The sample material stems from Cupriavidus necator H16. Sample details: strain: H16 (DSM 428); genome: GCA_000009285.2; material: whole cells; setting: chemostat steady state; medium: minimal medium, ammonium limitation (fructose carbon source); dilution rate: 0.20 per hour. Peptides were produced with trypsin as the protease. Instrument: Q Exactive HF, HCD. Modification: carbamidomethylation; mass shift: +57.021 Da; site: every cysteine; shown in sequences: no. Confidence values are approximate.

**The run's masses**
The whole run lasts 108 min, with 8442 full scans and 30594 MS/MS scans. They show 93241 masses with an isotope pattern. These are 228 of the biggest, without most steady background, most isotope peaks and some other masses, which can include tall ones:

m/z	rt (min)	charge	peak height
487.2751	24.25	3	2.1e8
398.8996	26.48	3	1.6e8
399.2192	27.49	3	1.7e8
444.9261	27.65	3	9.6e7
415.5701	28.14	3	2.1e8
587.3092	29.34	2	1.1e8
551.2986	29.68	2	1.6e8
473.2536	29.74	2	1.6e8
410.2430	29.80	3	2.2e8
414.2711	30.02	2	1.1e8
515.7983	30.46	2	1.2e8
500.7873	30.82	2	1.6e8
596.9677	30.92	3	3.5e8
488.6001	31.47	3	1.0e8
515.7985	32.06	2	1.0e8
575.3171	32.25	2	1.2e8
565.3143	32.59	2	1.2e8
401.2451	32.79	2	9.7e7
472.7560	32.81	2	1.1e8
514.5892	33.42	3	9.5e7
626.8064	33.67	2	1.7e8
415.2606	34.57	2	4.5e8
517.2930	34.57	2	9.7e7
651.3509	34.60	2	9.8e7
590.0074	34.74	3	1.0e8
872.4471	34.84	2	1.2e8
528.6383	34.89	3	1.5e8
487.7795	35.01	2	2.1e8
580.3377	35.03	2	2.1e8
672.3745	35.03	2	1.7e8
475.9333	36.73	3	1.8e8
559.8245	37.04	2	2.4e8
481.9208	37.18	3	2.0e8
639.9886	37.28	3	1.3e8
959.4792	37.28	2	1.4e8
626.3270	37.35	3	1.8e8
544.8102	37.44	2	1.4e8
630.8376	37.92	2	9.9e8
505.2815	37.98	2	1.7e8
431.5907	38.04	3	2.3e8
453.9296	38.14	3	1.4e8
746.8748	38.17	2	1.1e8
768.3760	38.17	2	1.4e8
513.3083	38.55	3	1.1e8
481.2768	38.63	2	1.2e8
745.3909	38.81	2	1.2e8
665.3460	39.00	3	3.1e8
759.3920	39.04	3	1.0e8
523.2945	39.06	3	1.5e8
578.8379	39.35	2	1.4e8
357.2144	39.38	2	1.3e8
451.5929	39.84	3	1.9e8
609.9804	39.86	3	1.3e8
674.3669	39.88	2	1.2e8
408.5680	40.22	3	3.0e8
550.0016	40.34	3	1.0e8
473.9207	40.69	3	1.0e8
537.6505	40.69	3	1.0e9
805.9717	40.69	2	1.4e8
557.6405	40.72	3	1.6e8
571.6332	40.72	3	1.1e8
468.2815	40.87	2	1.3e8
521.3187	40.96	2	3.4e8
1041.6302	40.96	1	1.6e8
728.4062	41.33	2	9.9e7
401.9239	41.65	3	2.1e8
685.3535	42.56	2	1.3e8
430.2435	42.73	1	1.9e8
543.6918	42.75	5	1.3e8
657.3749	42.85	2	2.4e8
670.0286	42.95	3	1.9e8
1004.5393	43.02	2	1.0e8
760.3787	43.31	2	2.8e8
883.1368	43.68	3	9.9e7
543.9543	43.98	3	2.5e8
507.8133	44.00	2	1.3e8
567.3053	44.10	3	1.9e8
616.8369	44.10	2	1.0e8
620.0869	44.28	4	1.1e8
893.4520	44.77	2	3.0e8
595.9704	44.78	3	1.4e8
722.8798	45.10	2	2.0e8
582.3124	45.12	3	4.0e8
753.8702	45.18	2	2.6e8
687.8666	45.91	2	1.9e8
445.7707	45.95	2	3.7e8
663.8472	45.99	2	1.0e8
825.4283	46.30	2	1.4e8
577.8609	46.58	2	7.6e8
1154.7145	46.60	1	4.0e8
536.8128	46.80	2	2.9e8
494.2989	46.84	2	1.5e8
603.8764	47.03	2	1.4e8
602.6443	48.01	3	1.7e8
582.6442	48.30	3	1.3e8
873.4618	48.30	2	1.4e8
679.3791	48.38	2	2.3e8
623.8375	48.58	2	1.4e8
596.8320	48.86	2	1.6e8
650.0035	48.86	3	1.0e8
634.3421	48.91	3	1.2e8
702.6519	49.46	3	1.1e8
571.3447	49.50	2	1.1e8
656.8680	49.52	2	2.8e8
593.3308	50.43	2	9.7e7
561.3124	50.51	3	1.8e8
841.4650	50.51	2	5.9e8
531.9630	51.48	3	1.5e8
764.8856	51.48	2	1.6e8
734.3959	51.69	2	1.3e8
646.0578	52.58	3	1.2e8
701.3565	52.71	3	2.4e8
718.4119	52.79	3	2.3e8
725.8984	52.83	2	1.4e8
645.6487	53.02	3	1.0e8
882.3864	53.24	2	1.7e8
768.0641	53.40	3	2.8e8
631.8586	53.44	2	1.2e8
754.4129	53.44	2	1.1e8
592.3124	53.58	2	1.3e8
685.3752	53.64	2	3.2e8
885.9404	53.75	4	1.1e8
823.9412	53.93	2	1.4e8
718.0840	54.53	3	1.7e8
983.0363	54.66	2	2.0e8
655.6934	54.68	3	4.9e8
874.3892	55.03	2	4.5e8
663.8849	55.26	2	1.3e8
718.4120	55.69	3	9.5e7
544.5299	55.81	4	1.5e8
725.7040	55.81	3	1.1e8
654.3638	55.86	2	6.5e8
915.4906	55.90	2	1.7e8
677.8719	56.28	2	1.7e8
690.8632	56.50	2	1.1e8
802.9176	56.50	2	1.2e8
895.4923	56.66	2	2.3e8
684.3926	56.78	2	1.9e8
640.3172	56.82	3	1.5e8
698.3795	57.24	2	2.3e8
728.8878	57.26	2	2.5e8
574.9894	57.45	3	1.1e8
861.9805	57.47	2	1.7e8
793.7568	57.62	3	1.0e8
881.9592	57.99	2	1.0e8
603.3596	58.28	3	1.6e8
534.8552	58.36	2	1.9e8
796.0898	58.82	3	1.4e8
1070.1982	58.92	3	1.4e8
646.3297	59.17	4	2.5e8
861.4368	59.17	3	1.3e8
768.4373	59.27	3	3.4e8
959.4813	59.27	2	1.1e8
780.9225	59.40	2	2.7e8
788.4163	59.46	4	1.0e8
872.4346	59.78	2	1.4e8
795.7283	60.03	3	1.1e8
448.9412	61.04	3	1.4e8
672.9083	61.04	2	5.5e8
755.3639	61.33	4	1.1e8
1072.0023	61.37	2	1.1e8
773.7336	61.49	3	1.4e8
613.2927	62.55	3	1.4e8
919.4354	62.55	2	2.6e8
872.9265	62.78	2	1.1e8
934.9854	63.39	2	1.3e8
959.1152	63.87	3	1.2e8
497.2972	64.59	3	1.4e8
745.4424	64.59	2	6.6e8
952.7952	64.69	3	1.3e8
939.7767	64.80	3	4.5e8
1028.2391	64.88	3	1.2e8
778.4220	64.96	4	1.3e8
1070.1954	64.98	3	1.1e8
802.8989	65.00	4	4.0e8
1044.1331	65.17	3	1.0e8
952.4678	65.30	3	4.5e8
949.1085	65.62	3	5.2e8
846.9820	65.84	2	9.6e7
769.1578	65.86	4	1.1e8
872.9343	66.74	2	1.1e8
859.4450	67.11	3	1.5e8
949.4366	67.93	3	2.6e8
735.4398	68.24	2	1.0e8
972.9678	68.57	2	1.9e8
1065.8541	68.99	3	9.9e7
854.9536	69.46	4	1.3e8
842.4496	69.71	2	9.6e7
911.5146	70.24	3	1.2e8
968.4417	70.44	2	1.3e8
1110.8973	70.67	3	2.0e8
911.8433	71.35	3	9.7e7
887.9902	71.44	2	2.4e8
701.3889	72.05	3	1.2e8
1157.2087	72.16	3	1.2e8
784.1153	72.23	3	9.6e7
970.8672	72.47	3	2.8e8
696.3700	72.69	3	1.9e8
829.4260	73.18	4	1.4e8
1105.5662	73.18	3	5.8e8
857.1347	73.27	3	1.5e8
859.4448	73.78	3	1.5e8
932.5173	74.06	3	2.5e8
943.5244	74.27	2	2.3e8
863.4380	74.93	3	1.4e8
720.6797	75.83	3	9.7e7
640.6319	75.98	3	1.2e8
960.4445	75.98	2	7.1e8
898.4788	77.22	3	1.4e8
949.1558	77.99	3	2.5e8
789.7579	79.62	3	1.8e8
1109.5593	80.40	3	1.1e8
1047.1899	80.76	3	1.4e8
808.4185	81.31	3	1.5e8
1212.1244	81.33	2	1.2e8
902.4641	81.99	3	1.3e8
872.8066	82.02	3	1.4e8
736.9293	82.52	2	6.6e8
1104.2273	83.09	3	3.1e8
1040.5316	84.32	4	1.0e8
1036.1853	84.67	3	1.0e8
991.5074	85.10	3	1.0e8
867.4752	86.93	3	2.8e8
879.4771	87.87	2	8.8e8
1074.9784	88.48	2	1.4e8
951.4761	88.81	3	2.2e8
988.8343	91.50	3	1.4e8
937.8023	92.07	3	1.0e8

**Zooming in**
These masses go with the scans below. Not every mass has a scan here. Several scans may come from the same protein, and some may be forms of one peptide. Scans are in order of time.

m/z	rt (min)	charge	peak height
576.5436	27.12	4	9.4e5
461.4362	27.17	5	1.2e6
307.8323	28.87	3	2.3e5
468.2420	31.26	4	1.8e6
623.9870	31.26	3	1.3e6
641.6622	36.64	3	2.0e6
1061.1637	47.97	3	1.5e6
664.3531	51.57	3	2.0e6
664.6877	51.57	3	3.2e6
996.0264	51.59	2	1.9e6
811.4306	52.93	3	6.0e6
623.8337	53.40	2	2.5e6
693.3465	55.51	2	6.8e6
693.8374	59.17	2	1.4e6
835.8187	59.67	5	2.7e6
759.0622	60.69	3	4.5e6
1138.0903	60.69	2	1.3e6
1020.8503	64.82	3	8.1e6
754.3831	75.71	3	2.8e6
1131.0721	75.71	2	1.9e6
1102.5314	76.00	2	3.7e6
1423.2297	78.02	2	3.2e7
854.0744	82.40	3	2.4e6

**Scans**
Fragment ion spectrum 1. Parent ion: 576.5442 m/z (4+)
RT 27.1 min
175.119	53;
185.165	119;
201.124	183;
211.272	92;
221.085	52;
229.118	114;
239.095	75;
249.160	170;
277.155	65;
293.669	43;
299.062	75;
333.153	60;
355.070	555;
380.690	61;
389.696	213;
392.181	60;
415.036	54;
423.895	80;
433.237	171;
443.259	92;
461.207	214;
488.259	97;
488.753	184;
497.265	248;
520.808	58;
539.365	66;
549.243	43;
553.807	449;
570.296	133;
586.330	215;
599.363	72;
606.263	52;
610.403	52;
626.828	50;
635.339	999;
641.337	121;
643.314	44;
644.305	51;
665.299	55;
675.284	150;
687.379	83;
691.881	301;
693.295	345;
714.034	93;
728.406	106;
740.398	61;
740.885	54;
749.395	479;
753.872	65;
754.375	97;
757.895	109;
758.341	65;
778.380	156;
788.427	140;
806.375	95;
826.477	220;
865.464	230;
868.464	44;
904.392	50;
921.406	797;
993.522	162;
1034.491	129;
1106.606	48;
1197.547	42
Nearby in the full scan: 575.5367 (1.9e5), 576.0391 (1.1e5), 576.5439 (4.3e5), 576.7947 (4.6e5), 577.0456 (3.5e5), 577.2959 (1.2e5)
Assigned peaks:
| m/z | ion |
|---|---|
| 443.259 | y5 |
| 599.363 | y6 +R |
| 728.406 | y7 +E |
| 865.464 | y8 +H |
| 433.237 | y8++ |
| 993.522 | y9 +Q |
| 497.265 | y9++ |
| 1106.606 | y10 +I |
| 553.807 | y10++ |
| 635.339 | y11++ +Y |
| 423.895 | y11+++ |
| 691.881 | y12++ +I |
| 749.395 | y13++ +D |
| 714.034 | y19+++ |
| 549.243 | b4 |
| 606.263 | b5 +G |
| 693.295 | b6 +S |
| 806.375 | b7 +L |
| 921.406 | b8 +D |
| 461.207 | b8++ |
| 1034.491 | b9 +I |
| 1197.547 | b10 +Y |
| 201.124 | y2-NH3 |
| 488.259 | y9-H2O++ |
| 488.753 | y9-NH3++ |
| 626.828 | y11-NH3++ |
| 740.885 | y13-NH3++ |
| 675.284 | b6-H2O |
| 665.299 | a6 |
| 778.380 | a7 |
| 229.118 | int(LD) |
| 249.160 | int(IY-CO) |
| 277.155 | int(IY) |
| 392.181 | int(DIY) |
Peptide candidates:
1) YNRDGSLDIYIQHERPAGAK, very strong, 99%
Apparently also in the isolation window: RVIAVATDITTPEGRK/3 at m/z 576.33, with b5 539.365, y5 586.330, b6 610.403, y6 687.379, y7 788.427, b8 826.477

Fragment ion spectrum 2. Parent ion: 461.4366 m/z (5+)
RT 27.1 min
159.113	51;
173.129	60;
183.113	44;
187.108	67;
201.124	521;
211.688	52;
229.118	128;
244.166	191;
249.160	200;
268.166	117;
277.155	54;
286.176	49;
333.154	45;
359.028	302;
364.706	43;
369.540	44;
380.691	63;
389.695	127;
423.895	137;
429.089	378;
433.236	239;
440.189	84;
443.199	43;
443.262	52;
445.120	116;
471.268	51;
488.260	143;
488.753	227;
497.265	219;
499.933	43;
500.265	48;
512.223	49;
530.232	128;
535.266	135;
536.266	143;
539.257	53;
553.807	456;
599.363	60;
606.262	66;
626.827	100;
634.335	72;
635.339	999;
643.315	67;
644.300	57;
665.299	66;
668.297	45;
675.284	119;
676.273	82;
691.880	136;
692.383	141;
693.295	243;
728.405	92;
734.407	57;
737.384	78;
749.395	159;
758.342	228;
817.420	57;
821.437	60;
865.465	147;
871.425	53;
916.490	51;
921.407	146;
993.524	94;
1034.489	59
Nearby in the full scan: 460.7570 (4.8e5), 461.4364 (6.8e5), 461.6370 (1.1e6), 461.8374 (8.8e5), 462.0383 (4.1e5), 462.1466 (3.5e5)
Same neutral mass as scan 1, at another charge and at about the same time. Recurring here: that scan's y8++, y9, y9++, y10++, y11++, y11+++, y12++ and y13++.
Assigned peaks:
| m/z | ion |
|---|---|
| 443.262 | y5 |
| 599.363 | y6 +R |
| 728.405 | y7 +E |
| 364.706 | y7++ |
| 865.465 | y8 +H |
| 433.236 | y8++ |
| 993.524 | y9 +Q |
| 497.265 | y9++ |
| 553.807 | y10++ +I |
| 369.540 | y10+++ |
| 635.339 | y11++ +Y |
| 423.895 | y11+++ |
| 691.880 | y12++ +I |
| 749.395 | y13++ +D |
| 499.933 | y13+++ |
| 606.262 | b5 |
| 693.295 | b6 +S |
| 921.407 | b8 +LD |
| 1034.489 | b9 +I |
| 201.124 | y2-NH3 |
| 488.260 | y9-H2O++ |
| 488.753 | y9-NH3++ |
| 626.827 | y11-NH3++ |
| 675.284 | b6-H2O |
| 676.273 | b6-NH3 |
| 665.299 | a6 |
| 229.118 | int(LD) |
| 249.160 | int(IY-CO) |
| 277.155 | int(IY) |
| 443.199 | int(NRDG) |
| 500.265 | y13+++ M+1 |
| 692.383 | y12++ M+1 |
Peptide candidates:
1) YNRDGSLDIYIQHERPAGAK, very strong, 99%

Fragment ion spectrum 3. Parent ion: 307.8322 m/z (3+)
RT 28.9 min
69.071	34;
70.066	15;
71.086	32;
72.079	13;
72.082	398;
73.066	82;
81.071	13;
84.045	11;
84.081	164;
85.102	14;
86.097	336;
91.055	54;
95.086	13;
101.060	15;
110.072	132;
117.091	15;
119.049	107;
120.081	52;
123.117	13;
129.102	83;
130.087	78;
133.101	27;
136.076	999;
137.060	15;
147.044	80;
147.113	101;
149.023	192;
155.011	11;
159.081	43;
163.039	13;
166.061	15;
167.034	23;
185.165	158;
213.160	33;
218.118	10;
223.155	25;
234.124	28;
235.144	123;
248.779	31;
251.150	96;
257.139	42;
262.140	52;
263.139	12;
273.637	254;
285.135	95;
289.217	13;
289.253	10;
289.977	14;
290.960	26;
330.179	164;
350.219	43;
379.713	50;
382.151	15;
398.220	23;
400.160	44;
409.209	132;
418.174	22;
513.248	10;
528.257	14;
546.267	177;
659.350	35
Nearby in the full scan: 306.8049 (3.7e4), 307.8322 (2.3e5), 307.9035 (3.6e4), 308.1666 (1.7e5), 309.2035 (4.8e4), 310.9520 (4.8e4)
Assigned peaks:
| m/z | ion |
|---|---|
| 147.113 | y1 +K |
| 262.140 | y2 +D |
| 409.209 | y3 +F |
| 546.267 | y4 +H |
| 273.637 | y4++ |
| 659.350 | y5 +L |
| 330.179 | y5++ |
| 379.713 | y6++ +V |
| 263.139 | b2 +YV |
| 129.102 | y1-H2O |
| 130.087 | y1-NH3 |
| 528.257 | y4-H2O |
| 235.144 | a2 |
| 185.165 | int(VL-CO) |
| 213.160 | int(VL) |
| 223.155 | int(LH-CO) |
| 251.150 | int(LH) |
| 257.139 | int(HF-CO) |
| 285.135 | int(HF) |
| 350.219 | int(VLH) |
| 398.220 | int(LHF) |
| 400.160 | int(HFD) |
| 513.248 | int(LHFD) |
| 72.082 | imm V |
| 84.081 | imm K-NH3 |
| 86.097 | imm L/I |
| 110.072 | imm H |
| 120.081 | imm F |
| 136.076 | imm Y |
Peptide candidates:
1) YVLHFDK, very strong, 99%

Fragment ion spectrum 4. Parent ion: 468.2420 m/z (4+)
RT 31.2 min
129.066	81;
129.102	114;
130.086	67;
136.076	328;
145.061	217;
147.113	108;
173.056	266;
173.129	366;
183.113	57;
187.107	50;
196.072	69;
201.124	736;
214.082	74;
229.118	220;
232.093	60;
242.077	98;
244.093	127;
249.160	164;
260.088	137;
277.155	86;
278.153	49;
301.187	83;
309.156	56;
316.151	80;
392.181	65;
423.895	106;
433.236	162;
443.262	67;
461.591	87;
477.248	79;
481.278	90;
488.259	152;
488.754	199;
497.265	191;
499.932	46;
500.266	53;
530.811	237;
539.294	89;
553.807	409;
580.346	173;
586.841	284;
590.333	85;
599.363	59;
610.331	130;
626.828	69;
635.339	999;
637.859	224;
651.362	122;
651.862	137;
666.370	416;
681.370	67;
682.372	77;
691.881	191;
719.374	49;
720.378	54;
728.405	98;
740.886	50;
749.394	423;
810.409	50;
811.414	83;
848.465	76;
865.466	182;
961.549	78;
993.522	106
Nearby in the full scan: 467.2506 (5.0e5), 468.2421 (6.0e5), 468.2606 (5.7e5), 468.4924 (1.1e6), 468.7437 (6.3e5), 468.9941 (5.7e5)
Relative to scan 2, this peptide measures about 433.21 Da lighter. The peaks in common include that scan's y9, y9++, y10++, y11++, y11+++, y12++, y13++ and y13+++. Moved by the same mass: scan 2's b5 to 173.056 (b2 here), b6 to 260.088 (b3 here).
Assigned peaks:
| m/z | ion |
|---|---|
| 147.113 | y1 +K |
| 443.262 | y5 |
| 599.363 | y6 +R |
| 728.405 | y7 +E |
| 865.466 | y8 +H |
| 433.236 | y8++ |
| 993.522 | y9 +Q |
| 497.265 | y9++ |
| 553.807 | y10++ +I |
| 635.339 | y11++ +Y |
| 423.895 | y11+++ |
| 691.881 | y12++ +I |
| 461.591 | y12+++ |
| 749.394 | y13++ +D |
| 499.932 | y13+++ |
| 173.056 | b2 +DG |
| 260.088 | b3 +S |
| 129.102 | y1-H2O |
| 130.086 | y1-NH3 |
| 201.124 | y2-NH3 |
| 488.259 | y9-H2O++ |
| 488.754 | y9-NH3++ |
| 626.828 | y11-NH3++ |
| 740.886 | y13-NH3++ |
| 242.077 | b3-H2O |
| 145.061 | a2 |
| 232.093 | a3 |
| 129.066 | int(AG) |
| 229.118 | int(LD) |
| 249.160 | int(IY-CO) |
| 277.155 | int(IY) |
| 316.151 | int(SLD) |
| 392.181 | int(DIY) |
| 136.076 | imm Y |
| 500.266 | y13+++ M+1 |
Peptide candidates:
1) DGSLDIYIQHERPAGAK, very strong, 99%

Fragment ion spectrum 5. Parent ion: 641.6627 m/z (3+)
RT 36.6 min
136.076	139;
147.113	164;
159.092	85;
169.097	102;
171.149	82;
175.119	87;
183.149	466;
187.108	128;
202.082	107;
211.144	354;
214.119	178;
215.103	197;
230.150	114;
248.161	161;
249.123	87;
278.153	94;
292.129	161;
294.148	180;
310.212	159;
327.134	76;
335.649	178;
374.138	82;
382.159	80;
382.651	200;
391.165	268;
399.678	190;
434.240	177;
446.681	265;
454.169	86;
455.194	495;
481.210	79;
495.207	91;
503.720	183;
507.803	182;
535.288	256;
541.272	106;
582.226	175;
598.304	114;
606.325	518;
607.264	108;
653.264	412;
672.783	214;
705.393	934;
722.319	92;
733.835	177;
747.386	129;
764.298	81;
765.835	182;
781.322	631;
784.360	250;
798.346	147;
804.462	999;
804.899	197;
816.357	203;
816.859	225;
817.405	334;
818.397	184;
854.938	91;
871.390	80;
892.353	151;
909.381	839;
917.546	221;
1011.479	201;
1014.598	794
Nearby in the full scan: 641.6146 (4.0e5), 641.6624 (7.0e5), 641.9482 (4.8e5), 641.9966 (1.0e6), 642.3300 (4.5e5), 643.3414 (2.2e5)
Assigned peaks:
| m/z | ion |
|---|---|
| 147.113 | y1 +K |
| 248.161 | y2 +T |
| 434.240 | y3 +W |
| 535.288 | y4 +T |
| 606.325 | y5 +A |
| 705.393 | y6 +V |
| 804.462 | y7 +V |
| 917.546 | y8 +L |
| 1014.598 | y9 +P |
| 507.803 | y9++ |
| 202.082 | b2 +NS |
| 454.169 | b4 +DH |
| 582.226 | b5 +Q |
| 653.264 | b6 +A |
| 327.134 | b6++ |
| 781.322 | b7 +Q |
| 391.165 | b7++ |
| 909.381 | b8 +Q |
| 455.194 | b8++ |
| 503.720 | b9++ +P |
| 230.150 | y2-H2O |
| 764.298 | b7-NH3 |
| 382.159 | b7-H2O++ |
| 382.651 | b7-NH3++ |
| 892.353 | b8-NH3 |
| 446.681 | b8-NH3++ |
| 495.207 | b9-NH3++ |
| 183.149 | int(PL-CO) |
| 211.144 | int(PL) |
| 310.212 | int(PLV) |
| 159.092 | imm W |
Peptide candidates:
1) NSDHQAQQPLVVATWTK, very strong, 99%

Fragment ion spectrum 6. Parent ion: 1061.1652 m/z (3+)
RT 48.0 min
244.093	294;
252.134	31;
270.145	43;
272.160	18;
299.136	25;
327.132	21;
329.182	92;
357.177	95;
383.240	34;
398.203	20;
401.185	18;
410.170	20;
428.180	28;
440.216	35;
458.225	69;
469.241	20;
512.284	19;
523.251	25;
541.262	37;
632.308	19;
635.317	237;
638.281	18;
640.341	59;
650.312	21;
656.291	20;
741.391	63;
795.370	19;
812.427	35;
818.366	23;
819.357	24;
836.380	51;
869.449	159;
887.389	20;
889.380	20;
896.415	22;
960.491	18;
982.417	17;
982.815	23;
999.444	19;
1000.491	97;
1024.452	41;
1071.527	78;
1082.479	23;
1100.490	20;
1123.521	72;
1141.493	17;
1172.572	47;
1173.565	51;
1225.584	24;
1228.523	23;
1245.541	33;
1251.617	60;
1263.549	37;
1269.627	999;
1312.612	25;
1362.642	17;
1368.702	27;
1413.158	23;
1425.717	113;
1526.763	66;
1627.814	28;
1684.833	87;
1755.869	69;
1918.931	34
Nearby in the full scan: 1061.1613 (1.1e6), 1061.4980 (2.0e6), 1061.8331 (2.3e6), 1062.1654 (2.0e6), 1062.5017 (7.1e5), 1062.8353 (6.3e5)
Assigned peaks:
| m/z | ion |
|---|---|
| 383.240 | y3 +HVK |
| 512.284 | y4 +E |
| 640.341 | y6 +GA |
| 741.391 | y7 +T |
| 812.427 | y8 +A |
| 869.449 | y9 +G |
| 1000.491 | y10 +M |
| 1071.527 | y11 +A |
| 1172.572 | y12 +T |
| 1269.627 | y13 +P |
| 635.317 | y13++ |
| 1368.702 | y14 +V |
| 1425.717 | y15 +G |
| 1526.763 | y16 +T |
| 1627.814 | y17 +T |
| 1684.833 | y18 +G |
| 1755.869 | y19 +A |
| 1918.931 | y20 +Y |
| 1173.565 | y23++ +YTY |
| 1362.642 | y26++ +TNY |
| 1413.158 | y27++ +T |
| 244.093 | b3 +DAG |
| 357.177 | b4 +L |
| 458.225 | b5 +T |
| 836.380 | b8 +TNY |
| 999.444 | b9 +Y |
| 1100.490 | b10 +T |
| 1263.549 | b11 +Y |
| 398.203 | y8-NH3++ |
| 1251.617 | y13-H2O |
| 440.216 | b5-H2O |
| 541.262 | b6-H2O |
| 656.291 | b7-NH3 |
| 818.366 | b8-H2O |
| 819.357 | b8-NH3 |
| 982.417 | b9-NH3 |
| 1082.479 | b10-H2O |
| 1245.541 | b11-H2O |
| 329.182 | a4 |
| 252.134 | int(PTA-H2O) |
| 270.145 | int(PTA) |
| 272.160 | int(GLT) |
| 327.132 | int(YY) |
| 401.185 | int(PTAM) |
| 410.170 | int(YYT-H2O) |
| 428.180 | int(YYT) |
Peptide candidates:
1) DAGLTTNYYTYYAGTTGVPTAMGATGAEHVK, very strong, 99%

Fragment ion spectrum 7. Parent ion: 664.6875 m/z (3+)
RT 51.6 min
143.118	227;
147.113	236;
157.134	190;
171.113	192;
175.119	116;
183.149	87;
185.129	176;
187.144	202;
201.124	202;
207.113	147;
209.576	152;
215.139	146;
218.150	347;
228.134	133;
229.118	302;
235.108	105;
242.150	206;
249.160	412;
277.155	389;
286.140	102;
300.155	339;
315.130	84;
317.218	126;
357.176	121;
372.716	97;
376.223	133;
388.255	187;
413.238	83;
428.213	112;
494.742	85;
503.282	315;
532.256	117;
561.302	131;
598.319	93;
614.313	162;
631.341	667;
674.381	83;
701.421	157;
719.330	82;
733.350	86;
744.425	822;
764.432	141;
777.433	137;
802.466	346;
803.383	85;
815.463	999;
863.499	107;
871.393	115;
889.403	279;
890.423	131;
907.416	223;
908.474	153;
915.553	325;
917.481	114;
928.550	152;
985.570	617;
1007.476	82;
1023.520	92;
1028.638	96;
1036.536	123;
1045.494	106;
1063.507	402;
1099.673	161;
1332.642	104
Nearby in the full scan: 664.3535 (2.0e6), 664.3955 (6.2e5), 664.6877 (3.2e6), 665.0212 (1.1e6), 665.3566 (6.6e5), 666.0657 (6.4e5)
Assigned peaks:
| m/z | ion |
|---|---|
| 147.113 | y1 +K |
| 218.150 | y2 +A |
| 317.218 | y3 +V |
| 388.255 | y4 +A |
| 503.282 | y5 +D |
| 631.341 | y6 +Q |
| 744.425 | y7 +L |
| 372.716 | y7++ |
| 815.463 | y8 +A |
| 928.550 | y9 +L |
| 985.570 | y10 +G |
| 277.155 | b2 +YI |
| 376.223 | b3 +V |
| 561.302 | b5 +QG |
| 733.350 | b7 +N(deam)G |
| 907.416 | b9 +SS |
| 1063.507 | b11 +VG |
| 201.124 | y2-NH3 |
| 614.313 | y6-NH3 |
| 889.403 | b9-H2O |
| 1045.494 | b11-H2O |
| 249.160 | a2 |
| 143.118 | int(GL-CO) |
| 157.134 | int(LA-CO) |
| 171.113 | int(GL) |
| 185.129 | int(LA) |
| 228.134 | int(VQ) |
| 242.150 | int(LQ) |
| 286.140 | int(DAV) |
| 315.130 | int(QDA) |
| 357.176 | int(LQD) |
| 428.213 | int(ALQD) |
Peptide candidates:
1) YIVQGN(deam)GSSVGLALQDAVAK selected as M+1, strong, 90%

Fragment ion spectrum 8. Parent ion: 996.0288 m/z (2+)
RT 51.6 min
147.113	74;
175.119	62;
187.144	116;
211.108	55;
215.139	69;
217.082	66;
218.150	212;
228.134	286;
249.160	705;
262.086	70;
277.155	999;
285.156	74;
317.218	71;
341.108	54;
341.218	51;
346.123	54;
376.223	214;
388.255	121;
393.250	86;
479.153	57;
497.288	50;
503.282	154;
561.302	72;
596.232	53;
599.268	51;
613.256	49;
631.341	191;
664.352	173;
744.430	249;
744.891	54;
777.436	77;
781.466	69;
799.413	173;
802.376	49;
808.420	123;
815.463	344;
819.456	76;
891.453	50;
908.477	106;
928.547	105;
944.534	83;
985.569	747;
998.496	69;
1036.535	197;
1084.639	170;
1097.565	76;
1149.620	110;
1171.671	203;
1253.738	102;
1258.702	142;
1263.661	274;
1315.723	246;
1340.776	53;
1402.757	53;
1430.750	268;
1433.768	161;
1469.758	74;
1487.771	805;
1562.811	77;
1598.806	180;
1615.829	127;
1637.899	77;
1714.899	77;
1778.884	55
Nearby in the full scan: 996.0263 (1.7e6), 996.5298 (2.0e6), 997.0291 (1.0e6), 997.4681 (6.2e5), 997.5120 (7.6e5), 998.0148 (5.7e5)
Assigned peaks:
| m/z | ion |
|---|---|
| 147.113 | y1 +K |
| 218.150 | y2 +A |
| 317.218 | y3 +V |
| 388.255 | y4 +A |
| 503.282 | y5 +D |
| 631.341 | y6 +Q |
| 744.430 | y7 +L |
| 815.463 | y8 +A |
| 928.547 | y9 +L |
| 985.569 | y10 +G |
| 1084.639 | y11 +V |
| 1171.671 | y12 +S |
| 1258.702 | y13 +S |
| 1315.723 | y14 +G |
| 1430.750 | y15 +N(deam) |
| 1487.771 | y16 +G |
| 1615.829 | y17 +Q |
| 808.420 | y17++ |
| 1714.899 | y18 +V |
| 277.155 | b2 +YI |
| 376.223 | b3 +V |
| 561.302 | b5 +QG |
| 1469.758 | y16-H2O |
| 1598.806 | y17-NH3 |
| 799.413 | y17-H2O++ |
| 802.376 | b8-H2O |
| 249.160 | a2 |
| 228.134 | int(VQ) |
| 285.156 | int(VQG) |
| 341.218 | int(IVQ) |
Peptide candidates:
1) YIVQGN(deam)GSSVGLALQDAVAK, very strong, 99%

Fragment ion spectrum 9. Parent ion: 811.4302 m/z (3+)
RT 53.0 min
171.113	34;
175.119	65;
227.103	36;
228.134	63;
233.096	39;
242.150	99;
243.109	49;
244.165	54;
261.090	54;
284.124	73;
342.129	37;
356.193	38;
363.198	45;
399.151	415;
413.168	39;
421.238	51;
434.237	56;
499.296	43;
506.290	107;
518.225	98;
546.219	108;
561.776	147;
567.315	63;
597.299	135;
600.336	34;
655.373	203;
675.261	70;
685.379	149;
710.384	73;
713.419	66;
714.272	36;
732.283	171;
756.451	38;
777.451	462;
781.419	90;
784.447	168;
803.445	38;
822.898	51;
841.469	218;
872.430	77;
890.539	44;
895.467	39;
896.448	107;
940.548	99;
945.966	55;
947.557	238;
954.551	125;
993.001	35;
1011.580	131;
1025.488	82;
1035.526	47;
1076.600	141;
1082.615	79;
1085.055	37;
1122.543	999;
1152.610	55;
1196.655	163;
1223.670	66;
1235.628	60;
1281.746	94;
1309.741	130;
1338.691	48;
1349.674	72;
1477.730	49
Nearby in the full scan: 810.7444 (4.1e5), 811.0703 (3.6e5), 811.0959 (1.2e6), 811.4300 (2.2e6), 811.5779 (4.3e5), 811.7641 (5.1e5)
Assigned peaks:
| m/z | ion |
|---|---|
| 175.119 | y1 +R |
| 363.198 | y3 +ST |
| 434.237 | y4 +A |
| 597.299 | y5 +Y |
| 710.384 | y6 +I |
| 781.419 | y7 +A |
| 896.448 | y8 +D |
| 1025.488 | y9 +E |
| 1122.543 | y10 +P |
| 561.776 | y10++ |
| 1235.628 | y11 +L |
| 1349.674 | y12 +N |
| 1477.730 | y14 +GA |
| 499.296 | b5 |
| 685.379 | b6 +W |
| 784.447 | b7 +V |
| 841.469 | b8 +G |
| 421.238 | b8++ |
| 954.551 | b9 +L |
| 1011.580 | b10 +G |
| 506.290 | b10++ |
| 1082.615 | b11 +A |
| 1196.655 | b12 +N |
| 1309.741 | b13 +L |
| 655.373 | b13++ |
| 756.451 | a7 |
| 1281.746 | a13 |
| 171.113 | int(AV) |
| 227.103 | int(PE) |
| 228.134 | int(NL) |
| 242.150 | int(LGA) |
| 243.109 | int(GAN) |
| 342.129 | int(PED) |
| 356.193 | int(LGAN) |
| 413.168 | int(PEDA) |
Peptide candidates:
1) RAVTAWVGLGANLPEDAIYASTR selected as M+1, very strong, 99%

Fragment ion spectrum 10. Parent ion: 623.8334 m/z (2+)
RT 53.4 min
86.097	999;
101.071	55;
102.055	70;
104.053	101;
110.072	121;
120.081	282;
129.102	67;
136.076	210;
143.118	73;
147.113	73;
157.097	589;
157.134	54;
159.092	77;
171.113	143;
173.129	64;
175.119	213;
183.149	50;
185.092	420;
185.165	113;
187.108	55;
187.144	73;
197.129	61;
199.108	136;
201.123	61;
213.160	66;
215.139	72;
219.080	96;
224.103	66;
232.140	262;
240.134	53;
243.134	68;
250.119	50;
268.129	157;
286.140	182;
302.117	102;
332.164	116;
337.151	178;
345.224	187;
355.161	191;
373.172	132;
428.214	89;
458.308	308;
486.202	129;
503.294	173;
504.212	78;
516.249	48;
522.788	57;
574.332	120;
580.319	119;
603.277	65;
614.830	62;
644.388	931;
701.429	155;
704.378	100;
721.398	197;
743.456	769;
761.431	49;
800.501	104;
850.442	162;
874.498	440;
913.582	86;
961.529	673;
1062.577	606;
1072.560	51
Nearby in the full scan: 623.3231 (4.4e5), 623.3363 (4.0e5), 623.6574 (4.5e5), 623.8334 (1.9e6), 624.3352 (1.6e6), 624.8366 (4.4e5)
Assigned peaks:
| m/z | ion |
|---|---|
| 175.119 | y1 +R |
| 232.140 | y2 +G |
| 345.224 | y3 +I |
| 458.308 | y4 +L |
| 644.388 | y5 +W |
| 743.456 | y6 +V |
| 874.498 | y7 +M |
| 961.529 | y8 +S |
| 1062.577 | y9 +T |
| 580.319 | y10++ +P |
| 185.092 | b2 +SP |
| 286.140 | b3 +T |
| 373.172 | b4 +S |
| 504.212 | b5 +M |
| 603.277 | b6 +V |
| 522.788 | y9-H2O++ |
| 268.129 | b3-H2O |
| 355.161 | b4-H2O |
| 486.202 | b5-H2O |
| 157.097 | a2 |
| 614.830 | precursor-H2O++ |
| 143.118 | int(IG-CO) |
| 171.113 | int(IG) |
| 199.108 | int(PT) |
| 219.080 | int(SM) |
| 516.249 | int(PTSMV) |
| 86.097 | imm L/I |
| 104.053 | imm M |
| 159.092 | imm W |
Peptide candidates:
1) SPTSMVWLIGR, very strong, 99%

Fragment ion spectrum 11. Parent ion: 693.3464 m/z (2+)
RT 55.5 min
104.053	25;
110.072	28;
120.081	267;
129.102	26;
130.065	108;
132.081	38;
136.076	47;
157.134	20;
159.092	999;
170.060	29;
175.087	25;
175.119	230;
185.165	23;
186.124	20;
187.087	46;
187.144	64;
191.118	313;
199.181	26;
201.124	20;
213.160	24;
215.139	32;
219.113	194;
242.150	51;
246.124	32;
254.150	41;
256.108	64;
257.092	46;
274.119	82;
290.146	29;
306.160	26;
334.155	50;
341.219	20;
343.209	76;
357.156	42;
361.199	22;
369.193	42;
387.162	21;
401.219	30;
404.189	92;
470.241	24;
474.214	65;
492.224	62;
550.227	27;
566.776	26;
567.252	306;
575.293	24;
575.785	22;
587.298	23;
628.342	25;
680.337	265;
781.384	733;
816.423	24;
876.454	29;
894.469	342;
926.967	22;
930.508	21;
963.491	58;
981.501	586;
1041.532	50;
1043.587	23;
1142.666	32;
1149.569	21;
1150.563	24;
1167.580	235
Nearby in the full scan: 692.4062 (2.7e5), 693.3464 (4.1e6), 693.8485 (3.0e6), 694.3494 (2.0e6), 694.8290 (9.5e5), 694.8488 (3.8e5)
Assigned peaks:
| m/z | ion |
|---|---|
| 175.119 | y1 +R |
| 290.146 | y2 +D |
| 404.189 | y3 +N |
| 567.252 | y4 +Y |
| 680.337 | y5 +L |
| 781.384 | y6 +T |
| 894.469 | y7 +L |
| 981.501 | y8 +S |
| 1167.580 | y9 +W |
| 219.113 | b2 +AF |
| 492.224 | b4 +WS |
| 387.162 | y3-NH3 |
| 550.227 | y4-NH3 |
| 876.454 | y7-H2O |
| 963.491 | y8-H2O |
| 1149.569 | y9-H2O |
| 1150.563 | y9-NH3 |
| 575.293 | y9-H2O++ |
| 575.785 | y9-NH3++ |
| 474.214 | b4-H2O |
| 587.298 | b5-H2O |
| 191.118 | a2 |
| 187.144 | int(LT-CO) |
| 201.124 | int(SL) |
| 215.139 | int(LT) |
| 246.124 | int(WS-CO) |
| 256.108 | int(WS-H2O) |
| 274.119 | int(WS) |
| 306.160 | int(FW-CO) |
| 334.155 | int(FW) |
| 120.081 | imm F |
| 136.076 | imm Y |
| 159.092 | imm W |
Peptide candidates:
1) AFWSLTLYNDR, very strong, 99%

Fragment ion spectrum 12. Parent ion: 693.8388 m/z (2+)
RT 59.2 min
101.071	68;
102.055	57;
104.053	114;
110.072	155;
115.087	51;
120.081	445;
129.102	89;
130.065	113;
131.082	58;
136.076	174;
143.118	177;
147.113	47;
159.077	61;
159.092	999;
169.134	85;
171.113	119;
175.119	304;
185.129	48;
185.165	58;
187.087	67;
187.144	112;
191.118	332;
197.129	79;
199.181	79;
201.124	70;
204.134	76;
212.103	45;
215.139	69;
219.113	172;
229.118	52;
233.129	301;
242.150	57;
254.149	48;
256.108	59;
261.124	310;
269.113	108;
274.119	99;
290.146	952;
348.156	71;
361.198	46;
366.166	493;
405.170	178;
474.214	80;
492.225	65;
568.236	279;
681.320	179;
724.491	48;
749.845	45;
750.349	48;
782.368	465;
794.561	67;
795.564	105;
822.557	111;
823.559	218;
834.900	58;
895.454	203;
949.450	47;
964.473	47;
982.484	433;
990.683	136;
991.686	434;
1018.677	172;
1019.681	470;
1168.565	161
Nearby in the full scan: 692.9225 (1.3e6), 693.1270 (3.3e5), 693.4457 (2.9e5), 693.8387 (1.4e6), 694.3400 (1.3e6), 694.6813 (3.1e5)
Compared with scan 11, the neutral mass is about 0.98 Da heavier. The peaks in common include that scan's b2, b4, y1 and y2. Shifted by that mass: scan 11's y3 to 405.170, y4 to 568.236, y5 to 681.320, y6 to 782.368, y7 to 895.454.
Assigned peaks:
| m/z | ion |
|---|---|
| 175.119 | y1 +R |
| 290.146 | y2 +D |
| 405.170 | y3 +N(deam) |
| 568.236 | y4 +Y |
| 681.320 | y5 +L |
| 782.368 | y6 +T |
| 895.454 | y7 +L |
| 1168.565 | y9 +WS |
| 219.113 | b2 +AF |
| 492.225 | b4 +WS |
| 964.473 | y8-H2O |
| 474.214 | b4-H2O |
| 191.118 | a2 |
| 187.144 | int(LT-CO) |
| 197.129 | int(LT-H2O) |
| 201.124 | int(SL) |
| 215.139 | int(LT) |
| 256.108 | int(WS-H2O) |
| 274.119 | int(WS) |
| 120.081 | imm F |
| 136.076 | imm Y |
| 159.092 | imm W |
Peptide candidates:
1) AFWSLTLYN(deam)DR, very strong, 99%

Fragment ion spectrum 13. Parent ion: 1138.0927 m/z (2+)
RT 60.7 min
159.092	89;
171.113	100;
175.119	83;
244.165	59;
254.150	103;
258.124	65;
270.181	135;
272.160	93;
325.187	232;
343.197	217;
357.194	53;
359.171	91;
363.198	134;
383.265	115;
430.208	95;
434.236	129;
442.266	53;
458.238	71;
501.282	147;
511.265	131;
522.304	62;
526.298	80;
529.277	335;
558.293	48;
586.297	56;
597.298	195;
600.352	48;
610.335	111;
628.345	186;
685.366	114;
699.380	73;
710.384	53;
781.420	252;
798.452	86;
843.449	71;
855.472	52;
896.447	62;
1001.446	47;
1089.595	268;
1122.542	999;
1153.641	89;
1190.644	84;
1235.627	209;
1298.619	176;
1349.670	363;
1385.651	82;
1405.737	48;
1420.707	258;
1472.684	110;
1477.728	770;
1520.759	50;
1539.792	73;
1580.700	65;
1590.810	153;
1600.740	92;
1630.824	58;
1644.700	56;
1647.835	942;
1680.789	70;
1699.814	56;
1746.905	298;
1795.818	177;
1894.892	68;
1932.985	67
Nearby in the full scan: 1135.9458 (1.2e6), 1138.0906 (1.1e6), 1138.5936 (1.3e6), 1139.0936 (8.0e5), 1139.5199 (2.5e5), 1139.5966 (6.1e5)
Assigned peaks:
| m/z | ion |
|---|---|
| 175.119 | y1 +R |
| 363.198 | y3 +ST |
| 434.236 | y4 +A |
| 597.298 | y5 +Y |
| 710.384 | y6 +I |
| 781.420 | y7 +A |
| 896.447 | y8 +D |
| 1122.542 | y10 +PE |
| 1235.627 | y11 +L |
| 1349.670 | y12 +N |
| 1420.707 | y13 +A |
| 1477.728 | y14 +G |
| 1590.810 | y15 +L |
| 1647.835 | y16 +G |
| 1746.905 | y17 +V |
| 1932.985 | y18 +W |
| 171.113 | b2 +AV |
| 272.160 | b3 +T |
| 343.197 | b4 +A |
| 529.277 | b5 +W |
| 628.345 | b6 +V |
| 685.366 | b7 +G |
| 798.452 | b8 +L |
| 855.472 | b9 +G |
| 1153.641 | b12 +ANL |
| 254.150 | b3-H2O |
| 325.187 | b4-H2O |
| 511.265 | b5-H2O |
| 610.335 | b6-H2O |
| 244.165 | a3 |
| 501.282 | a5 |
| 600.352 | a6 |
| 258.124 | int(AW) |
| 270.181 | int(VGL) |
| 357.194 | int(AWV) |
| 359.171 | int(TAW) |
| 458.238 | int(VTAW) |
| 159.092 | imm W |
Peptide candidates:
1) AVTAWVGLGANLPEDAIYASTR, very strong, 99%

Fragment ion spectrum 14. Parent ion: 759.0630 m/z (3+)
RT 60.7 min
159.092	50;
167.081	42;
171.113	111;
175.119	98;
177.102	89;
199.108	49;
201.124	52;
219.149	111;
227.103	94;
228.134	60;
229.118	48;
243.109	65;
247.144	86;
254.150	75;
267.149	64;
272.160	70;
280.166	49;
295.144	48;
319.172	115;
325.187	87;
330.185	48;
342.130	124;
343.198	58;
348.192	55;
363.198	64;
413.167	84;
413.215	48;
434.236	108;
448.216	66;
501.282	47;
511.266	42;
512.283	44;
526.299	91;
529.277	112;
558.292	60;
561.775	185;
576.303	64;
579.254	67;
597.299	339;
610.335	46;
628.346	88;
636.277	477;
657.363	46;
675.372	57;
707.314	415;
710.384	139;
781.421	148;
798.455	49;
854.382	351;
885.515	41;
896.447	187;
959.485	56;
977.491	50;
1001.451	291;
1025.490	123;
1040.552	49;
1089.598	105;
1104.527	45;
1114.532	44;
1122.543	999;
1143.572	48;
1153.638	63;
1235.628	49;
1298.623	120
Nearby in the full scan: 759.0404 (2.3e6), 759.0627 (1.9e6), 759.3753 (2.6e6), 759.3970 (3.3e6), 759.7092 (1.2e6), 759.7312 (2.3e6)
The same neutral mass as scan 13, at another charge and at about the same time. Recurring here: that scan's y3, y4, y5, y6, y7, y8, y10 and y11.
Assigned peaks:
| m/z | ion |
|---|---|
| 175.119 | y1 +R |
| 363.198 | y3 +ST |
| 434.236 | y4 +A |
| 597.299 | y5 +Y |
| 710.384 | y6 +I |
| 781.421 | y7 +A |
| 896.447 | y8 +D |
| 1025.490 | y9 +E |
| 1122.543 | y10 +P |
| 561.775 | y10++ |
| 1235.628 | y11 +L |
| 171.113 | b2 +AV |
| 272.160 | b3 +T |
| 343.198 | b4 +A |
| 529.277 | b5 +W |
| 628.346 | b6 +V |
| 798.455 | b8 +GL |
| 1040.552 | b11 +GAN |
| 1153.638 | b12 +L |
| 1104.527 | y10-H2O |
| 254.150 | b3-H2O |
| 325.187 | b4-H2O |
| 511.266 | b5-H2O |
| 610.335 | b6-H2O |
| 501.282 | a5 |
| 199.108 | int(PE-CO) |
| 201.124 | int(VT) |
| 227.103 | int(PE) |
| 228.134 | int(NL) |
| 243.109 | int(GAN) |
| 342.130 | int(PED) |
| 413.167 | int(PEDA) |
| 159.092 | imm W |
Peptide candidates:
1) AVTAWVGLGANLPEDAIYASTR, very strong, 99%
Apparently also in the isolation window: FVTVEVQSSPSIFFAGMEGSR/3 at m/z 759.04, with b2 247.144, y3 319.172, b3 348.192, y4 448.216, b5 576.303, y5 579.254, y6 636.277, b6 675.372, y7 707.314, y8 854.382, b9 977.491, y9 1001.451, y10 1114.532, y12 1298.623

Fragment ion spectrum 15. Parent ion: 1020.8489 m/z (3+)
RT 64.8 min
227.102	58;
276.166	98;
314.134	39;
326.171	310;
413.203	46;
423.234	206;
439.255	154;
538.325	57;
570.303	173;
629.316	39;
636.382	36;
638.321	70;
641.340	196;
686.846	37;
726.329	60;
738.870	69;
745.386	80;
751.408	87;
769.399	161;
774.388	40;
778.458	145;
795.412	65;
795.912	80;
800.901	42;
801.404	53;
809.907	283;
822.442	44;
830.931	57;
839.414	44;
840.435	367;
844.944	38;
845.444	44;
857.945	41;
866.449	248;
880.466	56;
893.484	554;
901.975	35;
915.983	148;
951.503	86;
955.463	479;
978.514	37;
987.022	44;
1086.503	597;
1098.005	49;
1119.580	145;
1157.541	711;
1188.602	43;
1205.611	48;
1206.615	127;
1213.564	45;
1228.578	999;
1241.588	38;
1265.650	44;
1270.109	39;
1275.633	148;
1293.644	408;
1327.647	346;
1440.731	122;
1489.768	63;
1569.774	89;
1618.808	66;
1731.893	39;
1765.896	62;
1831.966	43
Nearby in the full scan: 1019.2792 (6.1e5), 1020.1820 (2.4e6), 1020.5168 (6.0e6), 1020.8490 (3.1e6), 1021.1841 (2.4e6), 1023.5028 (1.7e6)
Assigned peaks:
| m/z | ion |
|---|---|
| 276.166 | y2 +TR |
| 423.234 | y3 +F |
| 570.303 | y4 +F |
| 641.340 | y5 +A |
| 769.399 | y6 +Q |
| 840.435 | y7 +A |
| 955.463 | y8 +D |
| 1086.503 | y9 +M |
| 1157.541 | y10 +A |
| 1228.578 | y11 +A |
| 1327.647 | y12 +V |
| 1440.731 | y13 +L |
| 1569.774 | y14 +E |
| 1765.896 | y16 +PV |
| 778.458 | b8 |
| 893.484 | b9 +D |
| 1119.580 | b11 +PE |
| 1206.615 | b12 +S |
| 1293.644 | b13 +S |
| 1489.768 | b15 +PV |
| 745.386 | b15++ |
| 1618.808 | b16 +E |
| 809.907 | b16++ |
| 1731.893 | b17 +L |
| 866.449 | b17++ |
| 915.983 | b18++ +V |
| 951.503 | b19++ +A |
| 987.022 | b20++ +A |
| 1188.602 | b12-H2O |
| 1275.633 | b13-H2O |
| 638.321 | b13-H2O++ |
| 686.846 | b14-H2O++ |
| 800.901 | b16-H2O++ |
| 978.514 | b20-NH3++ |
| 1265.650 | a13 |
| 227.102 | int(PE) |
| 314.134 | int(PES) |
| 326.171 | int(IDP) |
| 413.203 | int(SPVE) |
| 439.255 | int(PVEL) |
| 538.325 | int(PVELV) |
| 636.382 | int(PRPTAI) |
| 801.404 | b16-H2O++ M+1 |
Peptide candidates:
1) AAPRPTAIDPESSPVELVAAMDAQAFFTR selected as M+2, very strong, 99%

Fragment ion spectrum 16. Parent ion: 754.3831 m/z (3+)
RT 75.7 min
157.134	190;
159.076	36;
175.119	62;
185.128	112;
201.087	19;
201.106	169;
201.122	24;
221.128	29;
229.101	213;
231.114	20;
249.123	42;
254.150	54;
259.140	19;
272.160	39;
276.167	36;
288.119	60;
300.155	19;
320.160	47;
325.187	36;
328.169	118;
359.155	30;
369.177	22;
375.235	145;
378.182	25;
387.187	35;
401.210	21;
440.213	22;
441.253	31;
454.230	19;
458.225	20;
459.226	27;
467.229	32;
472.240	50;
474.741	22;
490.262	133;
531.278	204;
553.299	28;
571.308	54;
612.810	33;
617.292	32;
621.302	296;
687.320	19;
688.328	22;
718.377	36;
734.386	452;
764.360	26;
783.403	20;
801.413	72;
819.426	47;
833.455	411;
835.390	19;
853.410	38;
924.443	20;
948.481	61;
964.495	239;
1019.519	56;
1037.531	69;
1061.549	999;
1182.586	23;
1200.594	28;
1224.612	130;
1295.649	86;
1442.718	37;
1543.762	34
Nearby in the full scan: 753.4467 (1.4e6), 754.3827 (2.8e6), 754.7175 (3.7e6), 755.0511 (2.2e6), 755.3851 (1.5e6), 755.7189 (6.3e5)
Assigned peaks:
| m/z | ion |
|---|---|
| 175.119 | y1 +R |
| 276.167 | y2 +T |
| 375.235 | y3 +V |
| 490.262 | y4 +D |
| 621.302 | y5 +M |
| 734.386 | y6 +L |
| 833.455 | y7 +V |
| 964.495 | y8 +M |
| 1061.549 | y9 +P |
| 531.278 | y9++ |
| 1224.612 | y10 +Y |
| 612.810 | y10++ |
| 1295.649 | y11 +A |
| 1442.718 | y12 +F |
| 1543.762 | y13 +T |
| 185.128 | b2 +AL |
| 272.160 | b3 +S |
| 472.240 | b5 +AE |
| 571.308 | b6 +V |
| 718.377 | b7 +F |
| 819.426 | b8 +T |
| 1037.531 | b10 +FA |
| 1200.594 | b11 +Y |
| 259.140 | y2-NH3 |
| 254.150 | b3-H2O |
| 325.187 | b4-H2O |
| 454.230 | b5-H2O |
| 553.299 | b6-H2O |
| 801.413 | b8-H2O |
| 948.481 | b9-H2O |
| 1019.519 | b10-H2O |
| 1182.586 | b11-H2O |
| 157.134 | a2 |
| 159.076 | int(SA) |
| 201.087 | int(AE) |
| 201.106 | int(PM-CO) |
| 201.122 | int(LS) |
| 221.128 | int(FT-CO) |
| 229.101 | int(PM) |
| 231.114 | int(FT-H2O) |
| 249.123 | int(FT) |
| 288.119 | int(SAE) |
| 300.155 | int(AEV) |
| 320.160 | int(TFA) |
| 328.169 | int(PMV) |
| 387.187 | int(SAEV) |
| 441.253 | int(PMVL) |
| 459.226 | int(VLMD) |
| 467.229 | int(FTFA) |
| 687.320 | int(PMVLMD) |
Peptide candidates:
1) ALSAEVFTFAYPMVLMDVTR, very strong, 99%

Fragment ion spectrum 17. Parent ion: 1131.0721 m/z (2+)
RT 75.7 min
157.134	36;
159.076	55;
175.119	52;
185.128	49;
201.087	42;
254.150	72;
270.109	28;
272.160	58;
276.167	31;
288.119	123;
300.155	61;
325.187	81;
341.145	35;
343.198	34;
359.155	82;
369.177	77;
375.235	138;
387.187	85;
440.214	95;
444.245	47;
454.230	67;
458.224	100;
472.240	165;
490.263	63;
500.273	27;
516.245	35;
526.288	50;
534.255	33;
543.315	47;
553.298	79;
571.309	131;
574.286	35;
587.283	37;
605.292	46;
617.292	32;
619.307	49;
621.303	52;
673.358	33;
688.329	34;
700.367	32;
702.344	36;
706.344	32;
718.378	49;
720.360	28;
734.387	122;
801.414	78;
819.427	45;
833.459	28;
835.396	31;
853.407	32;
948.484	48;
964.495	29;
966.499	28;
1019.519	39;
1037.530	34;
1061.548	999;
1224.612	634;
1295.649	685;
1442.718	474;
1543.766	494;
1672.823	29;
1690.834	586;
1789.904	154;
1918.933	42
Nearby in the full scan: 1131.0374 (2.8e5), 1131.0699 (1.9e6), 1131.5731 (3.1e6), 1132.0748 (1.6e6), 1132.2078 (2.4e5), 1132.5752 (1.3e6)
The same neutral mass as scan 16, at another charge and at about the same time. Shared peaks include that scan's y6, y7, y8, y9, y10, y11, y12 and y13.
Assigned peaks:
| m/z | ion |
|---|---|
| 175.119 | y1 +R |
| 276.167 | y2 +T |
| 375.235 | y3 +V |
| 490.263 | y4 +D |
| 621.303 | y5 +M |
| 734.387 | y6 +L |
| 833.459 | y7 +V |
| 964.495 | y8 +M |
| 1061.548 | y9 +P |
| 1224.612 | y10 +Y |
| 1295.649 | y11 +A |
| 1442.718 | y12 +F |
| 1543.766 | y13 +T |
| 1690.834 | y14 +F |
| 1789.904 | y15 +V |
| 1918.933 | y16 +E |
| 185.128 | b2 +AL |
| 272.160 | b3 +S |
| 343.198 | b4 +A |
| 472.240 | b5 +E |
| 571.309 | b6 +V |
| 718.378 | b7 +F |
| 819.427 | b8 +T |
| 966.499 | b9 +F |
| 1037.530 | b10 +A |
| 1672.823 | y14-H2O |
| 254.150 | b3-H2O |
| 325.187 | b4-H2O |
| 454.230 | b5-H2O |
| 553.298 | b6-H2O |
| 700.367 | b7-H2O |
| 801.414 | b8-H2O |
| 948.484 | b9-H2O |
| 1019.519 | b10-H2O |
| 157.134 | a2 |
| 444.245 | a5 |
| 543.315 | a6 |
| 159.076 | int(SA) |
| 201.087 | int(AE) |
| 270.109 | int(SAE-H2O) |
| 288.119 | int(SAE) |
| 300.155 | int(AEV) |
| 387.187 | int(SAEV) |
Peptide candidates:
1) ALSAEVFTFAYPMVLMDVTR, very strong, 99%

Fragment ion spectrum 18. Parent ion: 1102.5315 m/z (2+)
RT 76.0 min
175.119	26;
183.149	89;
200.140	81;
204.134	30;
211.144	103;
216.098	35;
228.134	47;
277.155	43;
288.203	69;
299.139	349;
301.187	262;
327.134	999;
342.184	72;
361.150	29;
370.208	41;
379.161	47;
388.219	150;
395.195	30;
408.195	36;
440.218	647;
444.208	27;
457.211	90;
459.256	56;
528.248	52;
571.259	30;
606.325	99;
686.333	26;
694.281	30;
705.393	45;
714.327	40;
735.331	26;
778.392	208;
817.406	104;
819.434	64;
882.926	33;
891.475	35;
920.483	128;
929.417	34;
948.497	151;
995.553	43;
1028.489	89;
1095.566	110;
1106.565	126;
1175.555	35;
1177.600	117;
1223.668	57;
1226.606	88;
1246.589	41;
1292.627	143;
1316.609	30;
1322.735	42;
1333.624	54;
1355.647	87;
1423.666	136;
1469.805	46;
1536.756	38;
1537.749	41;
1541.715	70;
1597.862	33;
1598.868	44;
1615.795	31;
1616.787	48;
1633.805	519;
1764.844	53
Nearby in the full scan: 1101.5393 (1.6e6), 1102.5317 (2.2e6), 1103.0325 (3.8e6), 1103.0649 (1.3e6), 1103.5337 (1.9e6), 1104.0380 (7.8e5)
Assigned peaks:
| m/z | ion |
|---|---|
| 204.134 | y2 +GK |
| 301.187 | y3 +P |
| 388.219 | y4 +S |
| 459.256 | y5 +A |
| 606.325 | y6 +F |
| 705.393 | y7 +V |
| 819.434 | y8 +N |
| 920.483 | y9 +T |
| 1106.565 | y10 +W |
| 1177.600 | y11 +A |
| 1292.627 | y12 +D |
| 1423.666 | y13 +M |
| 1536.756 | y14 +L |
| 1633.805 | y15 +P |
| 817.406 | y15++ |
| 1764.844 | y16 +M |
| 882.926 | y16++ |
| 327.134 | b2 +YY |
| 440.218 | b3 +L |
| 571.259 | b4 +M |
| 370.208 | y4-H2O |
| 1615.795 | y15-H2O |
| 1616.787 | y15-NH3 |
| 299.139 | a2 |
| 183.149 | int(PL-CO) |
| 211.144 | int(PL) |
| 216.098 | int(TN) |
| 277.155 | int(YL) |
| 342.184 | int(LMP) |
| 408.195 | int(YLM) |
| 457.211 | int(PLMD) |
| 528.248 | int(PLMDA) |
| 714.327 | int(PLMDAW) |
| 1537.749 | y14 M+1 |
Peptide candidates:
1) YYLMPLMDAWTNVFASPGK, very strong, 99%

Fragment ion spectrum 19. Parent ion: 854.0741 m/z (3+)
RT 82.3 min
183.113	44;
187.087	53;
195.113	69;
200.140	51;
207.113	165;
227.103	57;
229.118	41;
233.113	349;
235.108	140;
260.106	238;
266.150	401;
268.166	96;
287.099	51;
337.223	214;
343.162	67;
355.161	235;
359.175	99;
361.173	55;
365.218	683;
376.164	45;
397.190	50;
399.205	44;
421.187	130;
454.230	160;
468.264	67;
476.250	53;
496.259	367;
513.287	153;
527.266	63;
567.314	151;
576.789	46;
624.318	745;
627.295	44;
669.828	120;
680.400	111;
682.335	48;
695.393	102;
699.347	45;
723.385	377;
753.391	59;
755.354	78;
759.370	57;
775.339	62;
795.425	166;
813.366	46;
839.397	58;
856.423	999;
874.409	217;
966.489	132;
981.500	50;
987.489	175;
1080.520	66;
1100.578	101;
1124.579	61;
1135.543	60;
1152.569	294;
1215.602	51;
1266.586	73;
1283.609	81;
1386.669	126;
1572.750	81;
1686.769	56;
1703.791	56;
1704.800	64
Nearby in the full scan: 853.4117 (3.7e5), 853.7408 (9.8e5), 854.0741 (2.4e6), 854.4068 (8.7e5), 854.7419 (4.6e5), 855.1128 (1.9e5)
Assigned peaks:
| m/z | ion |
|---|---|
| 233.113 | y2 +VD |
| 361.173 | y3 +Q |
| 759.370 | y7 |
| 856.423 | y8 +P |
| 235.108 | b2 +AY |
| 421.187 | b3 +W |
| 775.339 | b6 +PEQ |
| 874.409 | b7 +V |
| 987.489 | b8 +L |
| 1100.578 | b9 +L |
| 1215.602 | b10 +D |
| 1386.669 | b12 +GN |
| 1572.750 | b13 +W |
| 1703.791 | b14 +M |
| 343.162 | y3-H2O |
| 839.397 | y8-NH3 |
| 1686.769 | b14-NH3 |
| 207.113 | a2 |
| 266.150 | int(PPA) |
| 268.166 | int(PAV) |
| 287.099 | int(DGN) |
| 355.161 | int(PEQ) |
| 359.175 | int(VMQ) |
| 365.218 | int(PPAV) |
| 397.190 | int(MPPA) |
| 399.205 | int(PAVM) |
| 454.230 | int(PEQV) |
| 496.259 | int(PPAVM) |
| 527.266 | int(PAVMQ) |
| 567.314 | int(PEQVL) |
| 624.318 | int(PPAVMQ) |
| 680.400 | int(PEQVLL) |
| 1704.800 | b14 M+1 |
Peptide candidates:
1) AYWPEQVLLDGNWMPPAVMQVD selected as M+1, very strong, 99%

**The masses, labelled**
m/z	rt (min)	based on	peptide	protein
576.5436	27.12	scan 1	YNRDGSLDIYIQHERPAGAK	DUF1254 domain-containing protein (Q0K0V5)
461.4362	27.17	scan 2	YNRDGSLDIYIQHERPAGAK	DUF1254 domain-containing protein (Q0K0V5)
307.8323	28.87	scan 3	YVLHFDK	DUF1254 domain-containing protein (Q0K0V5)
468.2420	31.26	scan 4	DGSLDIYIQHERPAGAK	DUF1254 domain-containing protein (Q0K0V5)
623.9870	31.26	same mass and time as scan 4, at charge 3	DGSLDIYIQHERPAGAK	DUF1254 domain-containing protein (Q0K0V5)
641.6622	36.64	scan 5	NSDHQAQQPLVVATWTK	ABC-type transporter, periplasmic component: HAAT family (Q0KBG9)
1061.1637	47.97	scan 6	DAGLTTNYYTYYAGTTGVPTAMGATGAEHVK	ABC-type transporter, periplasmic component: HAAT family (Q0KBG9)
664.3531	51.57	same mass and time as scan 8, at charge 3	YIVQGN(deam)GSSVGLALQDAVAK	ABC-type transporter, periplasmic component: HAAT family (Q0KBG9)
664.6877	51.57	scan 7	YIVQGN(deam)GSSVGLALQDAVAK selected as M+1	ABC-type transporter, periplasmic component: HAAT family (Q0KBG9)
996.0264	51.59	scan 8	YIVQGN(deam)GSSVGLALQDAVAK	ABC-type transporter, periplasmic component: HAAT family (Q0KBG9)
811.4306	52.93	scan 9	RAVTAWVGLGANLPEDAIYASTR selected as M+1	DUF1254 domain-containing protein (Q0K0V5)
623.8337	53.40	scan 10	SPTSMVWLIGR	DUF1254 domain-containing protein (Q0K0V5)
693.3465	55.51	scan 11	AFWSLTLYNDR	DUF1254 domain-containing protein (Q0K0V5)
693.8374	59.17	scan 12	AFWSLTLYN(deam)DR	DUF1254 domain-containing protein (Q0K0V5)
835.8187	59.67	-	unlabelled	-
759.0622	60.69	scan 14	AVTAWVGLGANLPEDAIYASTR	DUF1254 domain-containing protein (Q0K0V5)
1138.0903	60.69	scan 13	AVTAWVGLGANLPEDAIYASTR	DUF1254 domain-containing protein (Q0K0V5)
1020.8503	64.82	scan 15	AAPRPTAIDPESSPVELVAAMDAQAFFTR selected as M+2	DUF1254 domain-containing protein (Q0K0V5)
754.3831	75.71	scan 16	ALSAEVFTFAYPMVLMDVTR	DUF1254 domain-containing protein (Q0K0V5)
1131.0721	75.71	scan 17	ALSAEVFTFAYPMVLMDVTR	DUF1254 domain-containing protein (Q0K0V5)
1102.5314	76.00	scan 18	YYLMPLMDAWTNVFASPGK	DUF1254 domain-containing protein (Q0K0V5)
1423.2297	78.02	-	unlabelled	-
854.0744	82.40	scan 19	AYWPEQVLLDGNWMPPAVMQVD selected as M+1	DUF1254 domain-containing protein (Q0K0V5)

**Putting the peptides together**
- Scans 1, 2, 3, 4, 9, 10, 11, 12, 13, 14, 15, 16, 17, 18 and 19: 11 peptides of DUF1254 domain-containing protein (H16_B1582, Q0K0V5). These scans cover residues 45-64, 122-140, 170-180, 217-245, 332-354, 368-374, 382-392, 413-432 and 450-471 of its 471 residues.
- Scans 5, 6, 7 and 8: 3 peptides of ABC-type transporter, periplasmic component: HAAT family (H16_A1520, Q0KBG9). These scans cover residues 100-119, 254-284 and 360-376 of its 416 residues.